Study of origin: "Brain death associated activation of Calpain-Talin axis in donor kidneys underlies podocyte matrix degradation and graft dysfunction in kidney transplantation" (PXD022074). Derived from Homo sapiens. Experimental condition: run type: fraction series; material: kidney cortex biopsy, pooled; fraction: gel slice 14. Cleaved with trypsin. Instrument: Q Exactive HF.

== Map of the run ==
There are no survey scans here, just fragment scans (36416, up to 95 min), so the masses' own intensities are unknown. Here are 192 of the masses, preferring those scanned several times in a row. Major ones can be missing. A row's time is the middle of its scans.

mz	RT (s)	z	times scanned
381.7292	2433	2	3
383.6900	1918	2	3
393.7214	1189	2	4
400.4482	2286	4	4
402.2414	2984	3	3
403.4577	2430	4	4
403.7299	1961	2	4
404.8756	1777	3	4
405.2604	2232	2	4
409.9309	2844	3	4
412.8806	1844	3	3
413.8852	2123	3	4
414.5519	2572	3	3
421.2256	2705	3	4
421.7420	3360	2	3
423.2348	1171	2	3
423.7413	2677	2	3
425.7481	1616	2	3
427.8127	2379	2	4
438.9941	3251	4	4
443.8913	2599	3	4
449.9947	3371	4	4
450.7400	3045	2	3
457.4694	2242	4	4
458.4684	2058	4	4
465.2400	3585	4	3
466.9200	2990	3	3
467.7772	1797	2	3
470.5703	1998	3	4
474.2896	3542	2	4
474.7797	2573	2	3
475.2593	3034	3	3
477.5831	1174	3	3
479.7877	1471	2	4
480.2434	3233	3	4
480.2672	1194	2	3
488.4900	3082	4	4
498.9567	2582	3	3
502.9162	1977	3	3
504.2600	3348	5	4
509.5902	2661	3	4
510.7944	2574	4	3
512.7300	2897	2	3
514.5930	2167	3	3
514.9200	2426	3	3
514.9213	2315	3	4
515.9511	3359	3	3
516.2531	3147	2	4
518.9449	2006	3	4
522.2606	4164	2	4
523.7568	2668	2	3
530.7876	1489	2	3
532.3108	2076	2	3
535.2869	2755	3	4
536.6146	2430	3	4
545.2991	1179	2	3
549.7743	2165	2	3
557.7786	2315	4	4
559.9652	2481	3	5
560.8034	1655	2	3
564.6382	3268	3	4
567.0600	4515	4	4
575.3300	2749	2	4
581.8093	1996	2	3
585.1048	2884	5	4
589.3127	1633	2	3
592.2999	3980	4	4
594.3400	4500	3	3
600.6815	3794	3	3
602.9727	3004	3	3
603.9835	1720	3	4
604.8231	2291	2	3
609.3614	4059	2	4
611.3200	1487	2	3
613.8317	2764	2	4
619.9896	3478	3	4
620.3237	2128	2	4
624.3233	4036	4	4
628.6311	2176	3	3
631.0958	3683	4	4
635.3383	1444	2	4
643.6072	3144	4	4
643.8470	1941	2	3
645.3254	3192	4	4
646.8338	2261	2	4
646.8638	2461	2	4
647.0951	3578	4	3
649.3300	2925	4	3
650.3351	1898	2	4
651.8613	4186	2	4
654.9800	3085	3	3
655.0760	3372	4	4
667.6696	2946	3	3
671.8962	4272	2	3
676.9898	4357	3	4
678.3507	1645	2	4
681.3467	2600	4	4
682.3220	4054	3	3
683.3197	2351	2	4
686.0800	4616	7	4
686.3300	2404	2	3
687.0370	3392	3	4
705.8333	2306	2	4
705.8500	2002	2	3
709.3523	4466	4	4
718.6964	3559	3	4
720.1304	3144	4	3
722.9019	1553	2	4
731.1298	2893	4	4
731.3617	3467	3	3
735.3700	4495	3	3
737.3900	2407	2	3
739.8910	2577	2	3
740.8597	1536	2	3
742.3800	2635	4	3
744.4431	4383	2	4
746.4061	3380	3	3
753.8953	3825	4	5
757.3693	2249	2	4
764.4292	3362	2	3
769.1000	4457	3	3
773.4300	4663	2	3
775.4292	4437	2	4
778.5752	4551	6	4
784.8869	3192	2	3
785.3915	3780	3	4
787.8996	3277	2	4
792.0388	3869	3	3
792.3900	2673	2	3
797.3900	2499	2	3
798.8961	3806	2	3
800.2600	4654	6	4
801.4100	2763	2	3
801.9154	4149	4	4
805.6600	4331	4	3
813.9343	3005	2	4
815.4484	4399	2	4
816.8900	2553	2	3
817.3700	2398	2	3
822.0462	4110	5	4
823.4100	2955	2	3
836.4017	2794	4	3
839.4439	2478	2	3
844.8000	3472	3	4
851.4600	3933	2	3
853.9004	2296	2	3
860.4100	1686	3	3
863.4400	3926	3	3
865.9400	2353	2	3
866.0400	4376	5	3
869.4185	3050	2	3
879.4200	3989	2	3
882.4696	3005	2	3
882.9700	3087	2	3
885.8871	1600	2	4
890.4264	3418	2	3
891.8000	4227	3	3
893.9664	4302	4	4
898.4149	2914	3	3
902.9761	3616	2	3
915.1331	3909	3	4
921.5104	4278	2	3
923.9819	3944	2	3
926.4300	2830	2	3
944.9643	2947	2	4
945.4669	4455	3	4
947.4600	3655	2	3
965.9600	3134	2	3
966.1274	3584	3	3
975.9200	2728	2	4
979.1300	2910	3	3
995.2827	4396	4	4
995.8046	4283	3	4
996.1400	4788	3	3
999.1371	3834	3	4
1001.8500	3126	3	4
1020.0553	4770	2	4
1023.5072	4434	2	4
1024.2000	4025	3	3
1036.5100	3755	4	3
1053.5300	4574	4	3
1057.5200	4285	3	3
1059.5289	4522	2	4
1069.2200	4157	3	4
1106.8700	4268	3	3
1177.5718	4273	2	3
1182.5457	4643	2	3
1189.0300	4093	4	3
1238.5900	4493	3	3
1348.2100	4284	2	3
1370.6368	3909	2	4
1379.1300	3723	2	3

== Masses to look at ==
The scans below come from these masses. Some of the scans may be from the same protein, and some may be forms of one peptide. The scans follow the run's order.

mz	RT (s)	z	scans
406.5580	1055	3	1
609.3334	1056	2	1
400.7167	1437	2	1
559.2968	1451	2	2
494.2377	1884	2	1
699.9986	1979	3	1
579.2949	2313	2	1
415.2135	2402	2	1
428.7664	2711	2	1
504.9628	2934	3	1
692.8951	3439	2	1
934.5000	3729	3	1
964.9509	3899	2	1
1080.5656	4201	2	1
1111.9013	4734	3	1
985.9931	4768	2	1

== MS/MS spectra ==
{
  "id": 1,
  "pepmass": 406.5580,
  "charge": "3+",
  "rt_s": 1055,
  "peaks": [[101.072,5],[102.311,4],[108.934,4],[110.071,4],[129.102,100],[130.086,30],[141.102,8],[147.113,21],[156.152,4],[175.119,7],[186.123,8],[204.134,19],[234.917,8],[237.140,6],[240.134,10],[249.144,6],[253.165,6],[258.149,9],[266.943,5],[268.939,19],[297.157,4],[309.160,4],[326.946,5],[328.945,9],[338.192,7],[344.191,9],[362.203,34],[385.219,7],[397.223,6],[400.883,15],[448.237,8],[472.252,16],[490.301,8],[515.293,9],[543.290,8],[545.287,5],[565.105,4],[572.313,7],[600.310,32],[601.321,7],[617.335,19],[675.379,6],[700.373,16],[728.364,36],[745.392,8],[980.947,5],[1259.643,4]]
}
Match: IRDSAGQKGTGK (firm, 99%)
Assignments: 147.11 -> y1+ +K | 204.13 -> y2+ +G | 362.20 -> y4+ +GT | 490.30 -> y5+ +K | 675.38 -> y7+ +GQ | 338.19 -> y7++ | 385.22 -> b3+ +IRD | 472.25 -> b4+ +S | 543.29 -> b5+ +A | 600.31 -> b6+ +G | 728.36 -> b7+ +Q | 129.10 -> y1-H2O+ | 130.09 -> y1-NH3+ | 186.12 -> y2-H2O+ | 344.19 -> y4-H2O+ | 237.14 -> y5-NH3++ | 253.17 -> b2-NH3+ | 448.24 -> b9-H2O++ | 515.29 -> a5+ | 572.31 -> a6+ | 700.37 -> a7+ | 400.88 -> p-NH3+++ | 101.07 -> imm. Q

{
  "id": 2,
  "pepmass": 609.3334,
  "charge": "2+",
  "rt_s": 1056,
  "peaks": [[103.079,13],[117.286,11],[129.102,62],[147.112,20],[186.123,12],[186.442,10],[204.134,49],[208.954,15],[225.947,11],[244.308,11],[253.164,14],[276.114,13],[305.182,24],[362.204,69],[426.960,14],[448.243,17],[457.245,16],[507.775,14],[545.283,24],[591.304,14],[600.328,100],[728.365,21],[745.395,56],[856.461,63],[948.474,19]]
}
The same neutral mass as scan 1, in a different charge state and at about the same time. Shared peaks include that scan's b7+, y1+, y2+ and y4+.
Match: IRDSAGQKGTGK (firm, 99%)
Assignments: 147.11 -> y1+ +K | 204.13 -> y2+ +G | 305.18 -> y3+ +T | 362.20 -> y4+ +G | 948.47 -> y10+ | 728.37 -> b7+ | 856.46 -> b8+ +K | 457.25 -> b9++ +G | 129.10 -> y1-H2O+ | 186.12 -> y2-H2O+ | 253.16 -> b2-NH3+ | 448.24 -> b9-H2O++ | 600.33 -> p-H2O++

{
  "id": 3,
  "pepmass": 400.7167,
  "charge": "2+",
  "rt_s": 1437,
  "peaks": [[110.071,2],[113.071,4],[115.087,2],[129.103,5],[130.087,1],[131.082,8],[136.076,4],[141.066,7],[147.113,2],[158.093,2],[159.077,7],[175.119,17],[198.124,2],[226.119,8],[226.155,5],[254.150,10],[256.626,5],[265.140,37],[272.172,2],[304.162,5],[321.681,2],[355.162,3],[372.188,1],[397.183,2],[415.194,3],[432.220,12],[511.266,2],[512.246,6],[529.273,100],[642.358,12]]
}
Match: GTLPQER (firm, 99%)
Assignments: 175.12 -> y1+ +R | 304.16 -> y2+ +E | 432.22 -> y3+ +Q | 529.27 -> y4+ +P | 265.14 -> y4++ | 642.36 -> y5+ +L | 321.68 -> y5++ | 159.08 -> b2+ +GT | 158.09 -> y1-NH3+ | 415.19 -> y3-NH3+ | 511.27 -> y4-H2O+ | 512.25 -> y4-NH3+ | 256.63 -> y4-NH3++ | 141.07 -> b2-H2O+ | 254.15 -> b3-H2O+ | 131.08 -> a2+ | 198.12 -> int. PQ-CO | 226.12 -> int. PQ | 355.16 -> int. PQE

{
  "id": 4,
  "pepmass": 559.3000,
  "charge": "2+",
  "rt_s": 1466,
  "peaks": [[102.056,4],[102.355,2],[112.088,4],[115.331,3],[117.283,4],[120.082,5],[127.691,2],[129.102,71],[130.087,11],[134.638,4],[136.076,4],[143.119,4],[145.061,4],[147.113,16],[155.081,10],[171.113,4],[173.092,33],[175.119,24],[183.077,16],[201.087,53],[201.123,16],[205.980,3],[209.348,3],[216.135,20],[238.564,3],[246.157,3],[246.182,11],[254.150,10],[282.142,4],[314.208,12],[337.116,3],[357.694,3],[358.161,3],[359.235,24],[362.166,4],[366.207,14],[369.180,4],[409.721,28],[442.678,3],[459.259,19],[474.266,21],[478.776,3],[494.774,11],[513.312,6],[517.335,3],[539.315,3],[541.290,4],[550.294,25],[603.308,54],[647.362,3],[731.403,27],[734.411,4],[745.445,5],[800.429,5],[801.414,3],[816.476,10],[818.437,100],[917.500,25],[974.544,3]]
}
Match: EAVSKEDLAR (good, 90%)
Assignments: 175.12 -> y1+ +R | 246.16 -> y2+ +A | 359.24 -> y3+ +L | 474.27 -> y4+ +D | 603.31 -> y5+ +E | 731.40 -> y6+ +K | 366.21 -> y6++ | 818.44 -> y7+ +S | 409.72 -> y7++ | 917.50 -> y8+ +V | 459.26 -> y8++ | 494.77 -> y9++ +A | 201.09 -> b2+ +EA | 357.69 -> y6-NH3++ | 800.43 -> y7-H2O+ | 801.41 -> y7-NH3+ | 183.08 -> b2-H2O+ | 282.14 -> b3-H2O+ | 369.18 -> b4-H2O+ | 102.06 -> a1+ | 173.09 -> a2+ | 550.29 -> p-H2O++ | 143.12 -> int. AV-CO | 171.11 -> int. AV | 216.14 -> int. SK | 358.16 -> int. EDL | 112.09 -> imm. R-NH3

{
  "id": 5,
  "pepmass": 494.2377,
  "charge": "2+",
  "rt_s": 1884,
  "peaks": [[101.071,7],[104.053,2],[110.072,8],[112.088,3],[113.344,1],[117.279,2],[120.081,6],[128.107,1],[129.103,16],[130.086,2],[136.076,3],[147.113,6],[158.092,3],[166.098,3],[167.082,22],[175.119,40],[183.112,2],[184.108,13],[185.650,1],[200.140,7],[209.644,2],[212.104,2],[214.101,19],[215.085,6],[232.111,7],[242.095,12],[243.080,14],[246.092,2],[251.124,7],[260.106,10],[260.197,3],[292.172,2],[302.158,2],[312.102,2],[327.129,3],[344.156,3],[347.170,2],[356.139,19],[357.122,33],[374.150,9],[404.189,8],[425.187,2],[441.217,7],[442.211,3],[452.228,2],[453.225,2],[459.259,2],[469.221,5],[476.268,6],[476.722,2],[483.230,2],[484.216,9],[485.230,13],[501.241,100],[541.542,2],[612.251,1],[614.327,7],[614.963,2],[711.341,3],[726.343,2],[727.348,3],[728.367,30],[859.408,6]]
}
Match: QMNIPGGDR (firm, 99%)
Assignments: 175.12 -> y1+ +R | 347.17 -> y3+ +GD | 404.19 -> y4+ +G | 501.24 -> y5+ +P | 251.12 -> y5++ | 614.33 -> y6+ +I | 728.37 -> y7+ +N | 859.41 -> y8+ +M | 260.11 -> b2+ +QM | 374.15 -> b3+ +N | 158.09 -> y1-NH3+ | 483.23 -> y5-H2O+ | 484.22 -> y5-NH3+ | 711.34 -> y7-NH3+ | 242.10 -> b2-H2O+ | 243.08 -> b2-NH3+ | 356.14 -> b3-H2O+ | 357.12 -> b3-NH3+ | 469.22 -> b4-H2O+ | 101.07 -> a1+ | 232.11 -> a2+ | 485.23 -> p-H2O++ | 212.10 -> int. PGG | 246.09 -> int. MN | 327.13 -> int. PGGD | 104.05 -> imm. M | 112.09 -> imm. R-NH3

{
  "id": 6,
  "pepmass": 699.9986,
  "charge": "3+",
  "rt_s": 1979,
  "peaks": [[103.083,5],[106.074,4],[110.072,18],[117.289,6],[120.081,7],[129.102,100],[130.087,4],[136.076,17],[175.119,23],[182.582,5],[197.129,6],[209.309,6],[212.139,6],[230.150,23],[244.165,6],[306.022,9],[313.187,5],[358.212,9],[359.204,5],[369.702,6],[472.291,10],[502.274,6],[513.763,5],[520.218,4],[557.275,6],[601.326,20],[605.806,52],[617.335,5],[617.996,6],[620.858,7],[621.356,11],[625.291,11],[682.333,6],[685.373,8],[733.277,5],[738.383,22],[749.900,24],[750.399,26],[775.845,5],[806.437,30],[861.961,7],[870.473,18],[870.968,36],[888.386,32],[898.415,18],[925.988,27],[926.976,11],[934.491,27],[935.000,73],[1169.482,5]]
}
Match: (-17.03)-QLPAHDQDPSKC(+57.02)HELSPR (firm, 99%)
Assignments: 175.12 -> y1+ +R | 359.20 -> y3+ +SP | 472.29 -> y4+ +L | 601.33 -> y5+ +E | 738.38 -> y6+ +H | 369.70 -> y6++ | 898.42 -> y7+ +C(+57.02) | 513.76 -> y8++ +K | 557.28 -> y9++ +S | 605.81 -> y10++ +P | 625.29 -> y16+++ | 888.39 -> b8+ | 775.85 -> y13-H2O++ | 197.13 -> a2+ | 313.19 -> int. PSK | 110.07 -> imm. H

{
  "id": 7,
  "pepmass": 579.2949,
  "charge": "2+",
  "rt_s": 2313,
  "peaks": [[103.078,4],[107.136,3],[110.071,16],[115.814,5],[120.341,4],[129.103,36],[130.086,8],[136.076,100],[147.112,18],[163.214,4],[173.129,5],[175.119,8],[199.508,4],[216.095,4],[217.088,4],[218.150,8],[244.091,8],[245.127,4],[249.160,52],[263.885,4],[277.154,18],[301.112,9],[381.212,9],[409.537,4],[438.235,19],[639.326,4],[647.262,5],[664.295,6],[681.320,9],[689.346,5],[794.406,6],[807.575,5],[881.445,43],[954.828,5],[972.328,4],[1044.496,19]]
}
Match: IYSLNEGYAK (firm, 99%)
Assignments: 147.11 -> y1+ +K | 218.15 -> y2+ +A | 381.21 -> y3+ +Y | 438.24 -> y4+ +G | 681.32 -> y6+ +NE | 794.41 -> y7+ +L | 881.45 -> y8+ +S | 1044.50 -> y9+ +Y | 277.15 -> b2+ +IY | 129.10 -> y1-H2O+ | 130.09 -> y1-NH3+ | 664.30 -> y6-NH3+ | 249.16 -> a2+ | 244.09 -> int. NE | 301.11 -> int. NEG | 136.08 -> imm. Y

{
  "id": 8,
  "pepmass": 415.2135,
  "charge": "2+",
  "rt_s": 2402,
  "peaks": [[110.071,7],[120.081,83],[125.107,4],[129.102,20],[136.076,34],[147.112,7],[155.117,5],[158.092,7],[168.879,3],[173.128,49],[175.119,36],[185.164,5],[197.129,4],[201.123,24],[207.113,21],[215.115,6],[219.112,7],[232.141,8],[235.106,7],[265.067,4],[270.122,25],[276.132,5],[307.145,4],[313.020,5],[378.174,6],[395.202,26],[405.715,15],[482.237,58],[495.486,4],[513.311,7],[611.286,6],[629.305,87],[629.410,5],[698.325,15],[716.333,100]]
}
Match: LSFSYGR (firm, 99%)
Assignments: 175.12 -> y1+ +R | 232.14 -> y2+ +G | 395.20 -> y3+ +Y | 482.24 -> y4+ +S | 629.31 -> y5+ +F | 716.33 -> y6+ +S | 201.12 -> b2+ +LS | 158.09 -> y1-NH3+ | 215.12 -> y2-NH3+ | 378.17 -> y3-NH3+ | 698.33 -> y6-H2O+ | 173.13 -> a2+ | 207.11 -> int. SF-CO | 235.11 -> int. SF | 120.08 -> imm. F | 136.08 -> imm. Y

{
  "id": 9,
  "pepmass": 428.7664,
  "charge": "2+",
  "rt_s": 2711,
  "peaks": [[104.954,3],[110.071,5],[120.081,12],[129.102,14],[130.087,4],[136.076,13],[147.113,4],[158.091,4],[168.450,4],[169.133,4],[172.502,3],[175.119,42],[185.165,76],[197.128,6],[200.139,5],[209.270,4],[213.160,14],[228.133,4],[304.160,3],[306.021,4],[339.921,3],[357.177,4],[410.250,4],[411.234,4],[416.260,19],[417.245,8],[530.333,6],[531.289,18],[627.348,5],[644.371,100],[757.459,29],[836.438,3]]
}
Match: VLNILER (fair, 80%); else VLLDQLR (speculative, 20%)
Assignments (first sequence): 175.12 -> y1+ +R | 304.16 -> y2+ +E | 417.25 -> y3+ +L | 530.33 -> y4+ +I | 644.37 -> y5+ +N | 757.46 -> y6+ +L | 213.16 -> b2+ +VL | 158.09 -> y1-NH3+ | 627.35 -> y5-NH3+ | 185.17 -> a2+ | 200.14 -> int. LN-CO | 228.13 -> int. LN

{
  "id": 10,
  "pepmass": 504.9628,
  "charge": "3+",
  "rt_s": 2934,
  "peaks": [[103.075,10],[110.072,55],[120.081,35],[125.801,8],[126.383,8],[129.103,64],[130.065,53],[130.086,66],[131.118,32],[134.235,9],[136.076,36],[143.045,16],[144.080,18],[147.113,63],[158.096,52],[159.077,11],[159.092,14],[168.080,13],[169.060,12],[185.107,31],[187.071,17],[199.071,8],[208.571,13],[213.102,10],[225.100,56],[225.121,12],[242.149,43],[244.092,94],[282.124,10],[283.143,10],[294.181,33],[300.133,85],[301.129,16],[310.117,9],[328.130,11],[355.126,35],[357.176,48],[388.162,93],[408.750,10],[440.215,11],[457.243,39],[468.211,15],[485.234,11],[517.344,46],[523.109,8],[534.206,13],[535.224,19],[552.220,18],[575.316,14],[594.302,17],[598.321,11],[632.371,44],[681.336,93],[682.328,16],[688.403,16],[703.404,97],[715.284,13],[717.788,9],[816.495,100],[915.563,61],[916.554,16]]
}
Match: IQDAGLVLADTLRK (firm, 99%)
Assignments: 147.11 -> y1+ +K | 517.34 -> y4+ +TLR | 632.37 -> y5+ +D | 703.40 -> y6+ +A | 816.50 -> y7+ +L | 408.75 -> y7++ | 915.56 -> y8+ +V | 242.15 -> b2+ +IQ | 357.18 -> b3+ +D | 485.23 -> b5+ +AG | 598.32 -> b6+ +L | 129.10 -> y1-H2O+ | 130.09 -> y1-NH3+ | 225.12 -> b2-NH3+ | 468.21 -> b5-NH3+ | 457.24 -> a5+ | 244.09 -> int. DAG

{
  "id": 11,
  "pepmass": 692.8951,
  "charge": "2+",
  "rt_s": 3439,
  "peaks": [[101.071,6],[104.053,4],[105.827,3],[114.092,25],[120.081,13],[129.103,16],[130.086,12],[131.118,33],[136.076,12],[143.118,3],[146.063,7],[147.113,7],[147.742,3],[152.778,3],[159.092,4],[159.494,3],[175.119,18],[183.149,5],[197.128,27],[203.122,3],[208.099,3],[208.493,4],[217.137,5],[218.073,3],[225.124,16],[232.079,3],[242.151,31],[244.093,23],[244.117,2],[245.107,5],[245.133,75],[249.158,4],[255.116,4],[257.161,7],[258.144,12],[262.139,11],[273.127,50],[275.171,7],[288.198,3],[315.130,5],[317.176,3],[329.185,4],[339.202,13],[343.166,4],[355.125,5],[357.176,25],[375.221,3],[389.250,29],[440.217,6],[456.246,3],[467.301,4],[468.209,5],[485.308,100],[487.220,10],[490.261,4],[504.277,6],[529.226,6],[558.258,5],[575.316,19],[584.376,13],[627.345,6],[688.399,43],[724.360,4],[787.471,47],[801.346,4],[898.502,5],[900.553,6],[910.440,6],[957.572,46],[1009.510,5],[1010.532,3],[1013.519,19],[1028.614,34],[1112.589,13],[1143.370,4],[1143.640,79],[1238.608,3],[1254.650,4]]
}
Against scan 10, this peptide measures about 128.09 Da lighter. Shared peaks include scan 10's b2+ and b3+. Shifted by that mass: that scan's y4+ to 389.25 (y3+ here), y5+ to 504.28 (y4+ here), y6+ to 575.32 (y5+ here), y7+ to 688.40 (y6+ here), y8+ to 787.47 (y7+ here).
Match: IQDAGLVLADTLR (firm, 99%)
Assignments: 175.12 -> y1+ +R | 389.25 -> y3+ +TL | 504.28 -> y4+ +D | 575.32 -> y5+ +A | 688.40 -> y6+ +L | 787.47 -> y7+ +V | 900.55 -> y8+ +L | 957.57 -> y9+ +G | 1028.61 -> y10+ +A | 1143.64 -> y11+ +D | 242.15 -> b2+ +IQ | 357.18 -> b3+ +D | 627.35 -> y12-H2O++ | 225.12 -> b2-NH3+ | 468.21 -> b5-NH3+ | 329.19 -> a3+ | 244.09 -> int. DAG | 315.13 -> int. QDA | 101.07 -> imm. Q

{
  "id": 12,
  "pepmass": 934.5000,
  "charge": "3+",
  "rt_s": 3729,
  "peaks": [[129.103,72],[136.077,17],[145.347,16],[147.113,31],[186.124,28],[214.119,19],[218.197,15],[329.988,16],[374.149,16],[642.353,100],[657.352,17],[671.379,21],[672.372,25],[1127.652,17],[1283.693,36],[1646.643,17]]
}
Match: NVC(+57.02)LMTDKNLSKLPPVQVAMDSLVK as its M+1 isotope (tentative, 55%)
Assignments: 147.11 -> y1+ +K | 1283.69 -> y12+ | 642.35 -> y12++ | 214.12 -> b2+ +NV | 374.15 -> b3+ +C(+57.02) | 129.10 -> y1-H2O+ | 186.12 -> a2+

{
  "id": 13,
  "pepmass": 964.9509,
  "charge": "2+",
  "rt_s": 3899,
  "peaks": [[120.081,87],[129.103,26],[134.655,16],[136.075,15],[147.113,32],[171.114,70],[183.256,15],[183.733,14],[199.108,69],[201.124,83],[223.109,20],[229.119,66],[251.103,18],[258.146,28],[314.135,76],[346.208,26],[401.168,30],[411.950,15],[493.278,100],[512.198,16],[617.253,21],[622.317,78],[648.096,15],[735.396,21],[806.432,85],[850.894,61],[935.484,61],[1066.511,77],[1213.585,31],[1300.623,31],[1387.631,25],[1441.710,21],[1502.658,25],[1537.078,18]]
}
Match: VEPTDSSFMEAIEFAQK (firm, 99%)
Assignments: 147.11 -> y1+ +K | 346.21 -> y3+ +AQ | 493.28 -> y4+ +F | 622.32 -> y5+ +E | 735.40 -> y6+ +I | 806.43 -> y7+ +A | 935.48 -> y8+ +E | 1066.51 -> y9+ +M | 1213.59 -> y10+ +F | 1300.62 -> y11+ +S | 1387.63 -> y12+ +S | 1502.66 -> y13+ +D | 850.89 -> y15++ +PT | 229.12 -> b2+ +VE | 129.10 -> y1-H2O+ | 258.15 -> y2-NH3+ | 201.12 -> a2+ | 171.11 -> int. PT-CO | 199.11 -> int. PT | 314.14 -> int. PTD | 401.17 -> int. PTDS | 120.08 -> imm. F

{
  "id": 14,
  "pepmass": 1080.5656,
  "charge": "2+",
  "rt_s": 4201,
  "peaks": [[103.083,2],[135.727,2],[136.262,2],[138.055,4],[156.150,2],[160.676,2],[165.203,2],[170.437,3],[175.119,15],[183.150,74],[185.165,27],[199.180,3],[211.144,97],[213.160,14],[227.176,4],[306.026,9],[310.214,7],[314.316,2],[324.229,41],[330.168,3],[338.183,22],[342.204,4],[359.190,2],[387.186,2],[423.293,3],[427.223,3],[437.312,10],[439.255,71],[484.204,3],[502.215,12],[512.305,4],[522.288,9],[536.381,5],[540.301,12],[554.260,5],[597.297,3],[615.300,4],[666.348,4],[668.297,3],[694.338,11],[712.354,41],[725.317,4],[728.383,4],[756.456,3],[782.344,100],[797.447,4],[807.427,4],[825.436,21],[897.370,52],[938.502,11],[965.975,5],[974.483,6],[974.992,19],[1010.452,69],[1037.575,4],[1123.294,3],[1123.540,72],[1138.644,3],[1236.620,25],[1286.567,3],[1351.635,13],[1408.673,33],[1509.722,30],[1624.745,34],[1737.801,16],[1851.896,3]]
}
Match: LVPLLDTGDIIIDGGNSEYR (firm, 99%)
Assignments: 175.12 -> y1+ +R | 338.18 -> y2+ +Y | 554.26 -> y4+ +SE | 668.30 -> y5+ +N | 725.32 -> y6+ +G | 782.34 -> y7+ +G | 897.37 -> y8+ +D | 1010.45 -> y9+ +I | 1123.54 -> y10+ +I | 1236.62 -> y11+ +I | 1351.64 -> y12+ +D | 1408.67 -> y13+ +G | 1509.72 -> y14+ +T | 1624.75 -> y15+ +D | 974.48 -> y18++ +PLL | 213.16 -> b2+ +LV | 310.21 -> b3+ +P | 423.29 -> b4+ +L | 536.38 -> b5+ +L | 1037.58 -> b10+ | 965.98 -> y18-NH3++ | 185.17 -> a2+ | 183.15 -> int. PL-CO | 199.18 -> int. LL-CO | 211.14 -> int. PL | 227.18 -> int. LL | 324.23 -> int. PLL | 330.17 -> int. LDT | 342.20 -> int. LLD | 387.19 -> int. LDTG | 439.26 -> int. PLLD | 540.30 -> int. PLLDT

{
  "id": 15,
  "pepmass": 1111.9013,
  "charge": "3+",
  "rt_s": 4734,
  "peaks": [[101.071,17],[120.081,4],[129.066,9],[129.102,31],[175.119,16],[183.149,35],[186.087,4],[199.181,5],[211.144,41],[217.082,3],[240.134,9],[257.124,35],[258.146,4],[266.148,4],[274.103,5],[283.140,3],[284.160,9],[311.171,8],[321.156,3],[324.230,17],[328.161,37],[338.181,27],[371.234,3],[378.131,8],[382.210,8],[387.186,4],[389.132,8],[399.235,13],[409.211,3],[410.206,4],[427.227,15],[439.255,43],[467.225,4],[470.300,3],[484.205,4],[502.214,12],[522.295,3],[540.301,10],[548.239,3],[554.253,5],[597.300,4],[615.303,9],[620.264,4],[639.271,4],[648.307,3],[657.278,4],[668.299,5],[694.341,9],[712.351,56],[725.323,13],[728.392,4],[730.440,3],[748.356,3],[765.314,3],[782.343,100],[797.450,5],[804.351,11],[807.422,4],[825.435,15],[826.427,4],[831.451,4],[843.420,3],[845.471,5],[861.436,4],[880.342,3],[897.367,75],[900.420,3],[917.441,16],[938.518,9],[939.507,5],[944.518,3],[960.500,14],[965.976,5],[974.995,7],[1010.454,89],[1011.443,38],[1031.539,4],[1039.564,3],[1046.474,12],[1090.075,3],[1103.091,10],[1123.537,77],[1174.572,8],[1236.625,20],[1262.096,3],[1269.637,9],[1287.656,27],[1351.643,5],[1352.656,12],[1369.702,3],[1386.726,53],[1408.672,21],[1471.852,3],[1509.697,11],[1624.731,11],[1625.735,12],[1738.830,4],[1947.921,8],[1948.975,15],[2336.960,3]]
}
Compared with scan 14, the neutral mass is about 1173.57 Da heavier. Shared peaks include scan 14's y8+, y9+, y10+, y11+, y12+, y13+, y14+ and y15+. Moved by the same mass: that scan's b2+ to 1386.73 (b13+ here).
Match: AGQAVDDFIEKLVPLLDTGDIIIDGGNSEYR (firm, 99%)
Assignments: 175.12 -> y1+ +R | 338.18 -> y2+ +Y | 467.23 -> y3+ +E | 554.25 -> y4+ +S | 668.30 -> y5+ +N | 725.32 -> y6+ +G | 782.34 -> y7+ +G | 897.37 -> y8+ +D | 1010.45 -> y9+ +I | 1123.54 -> y10+ +I | 1236.63 -> y11+ +I | 1351.64 -> y12+ +D | 1408.67 -> y13+ +G | 1509.70 -> y14+ +T | 1624.73 -> y15+ +D | 129.07 -> b2+ +AG | 257.12 -> b3+ +Q | 328.16 -> b4+ +A | 427.23 -> b5+ +V | 657.28 -> b7+ +DD | 804.35 -> b8+ +F | 917.44 -> b9+ +I | 1046.47 -> b10+ +E | 1174.57 -> b11+ +K | 1287.66 -> b12+ +L | 1386.73 -> b13+ +V | 321.16 -> y2-NH3+ | 765.31 -> y7-NH3+ | 880.34 -> y8-NH3+ | 965.98 -> y18-NH3++ | 410.21 -> b5-NH3+ | 639.27 -> b7-H2O+ | 900.42 -> b9-NH3+ | 1269.64 -> b12-H2O+ | 1369.70 -> b13-NH3+ | 101.07 -> a2+ | 399.24 -> a5+ | 183.15 -> int. PL-CO | 186.09 -> int. GQ | 211.14 -> int. PL | 217.08 -> int. DT | 240.13 -> int. EK-H2O | 258.15 -> int. EK | 274.10 -> int. DTG | 324.23 -> int. PLL | 378.13 -> int. DDF | 387.19 -> int. LDTG | 389.13 -> int. DTGD | 439.26 -> int. PLLD | 470.30 -> int. EKLV | 540.30 -> int. PLLDT | 120.08 -> imm. F | 1625.74 -> y15+ isotope

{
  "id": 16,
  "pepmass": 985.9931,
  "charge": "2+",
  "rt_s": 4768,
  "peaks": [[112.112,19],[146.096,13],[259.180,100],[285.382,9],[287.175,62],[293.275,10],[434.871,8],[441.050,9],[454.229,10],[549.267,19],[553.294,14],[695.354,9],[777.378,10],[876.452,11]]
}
Match: (+26.02)-FLFDLDVDDGLAAVGYSK (tentative, 40%)
Assignments: 454.23 -> y4+ | 553.29 -> y5+ +V | 287.18 -> b2+ +(+26.02)-FL | 549.27 -> b4+ +FD | 777.38 -> b6+ +LD | 876.45 -> b7+ +V | 146.10 -> a1+ | 259.18 -> a2+

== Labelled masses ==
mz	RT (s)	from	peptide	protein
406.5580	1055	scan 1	IRDSAGQKGTGK	PGD
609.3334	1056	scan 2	IRDSAGQKGTGK	PGD
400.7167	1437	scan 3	GTLPQER	ADHFE1
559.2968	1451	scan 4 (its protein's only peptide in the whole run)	EAVSKEDLAR	PANK2 (rests on one peptide)
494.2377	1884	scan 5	QMNIPGGDR	TES
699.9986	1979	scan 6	(-17.03)-QLPAHDQDPSKC(+57.02)HELSPR	TES
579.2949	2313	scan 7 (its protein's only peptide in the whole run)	IYSLNEGYAK	FBP2 (rests on one peptide)
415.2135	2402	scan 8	LSFSYGR	ALDOB
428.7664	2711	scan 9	VLNILER (uncertain)	ARMCX1, if the peptide is right
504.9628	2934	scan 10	IQDAGLVLADTLRK	ADHFE1
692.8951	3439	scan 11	IQDAGLVLADTLR	ADHFE1
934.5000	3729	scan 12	NVC(+57.02)LMTDKNLSKLPPVQVAMDSLVK as its M+1 isotope (uncertain)	ADHFE1, if the peptide is right
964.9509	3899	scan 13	VEPTDSSFMEAIEFAQK	ADHFE1
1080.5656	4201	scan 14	LVPLLDTGDIIIDGGNSEYR	PGD
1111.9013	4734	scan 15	AGQAVDDFIEKLVPLLDTGDIIIDGGNSEYR	PGD
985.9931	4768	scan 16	(+26.02)-FLFDLDVDDGLAAVGYSK (only a guess)	ADHFE1, if the peptide is right

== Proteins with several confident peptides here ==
- Scans 1, 2, 14 and 15: 3 peptides of 6-phosphogluconate dehydrogenase, decarboxylating (PGD, P52209). These scans cover residues 77-107 and 254-265 of its 483 residues.
- Scans 3, 10, 11 and 13: 4 peptides of Hydroxyacid-oxoacid transhydrogenase, mitochondrial (ADHFE1, Q8IWW8). These scans cover residues 112-128, 396-409 and 436-442 of its 467 residues. Scans 12 and 16 may belong here too.
- Scans 5 and 6: 2 peptides of Testin (TES, Q9UGI8). These scans cover residues 153-170 and 205-213 of its 421 residues.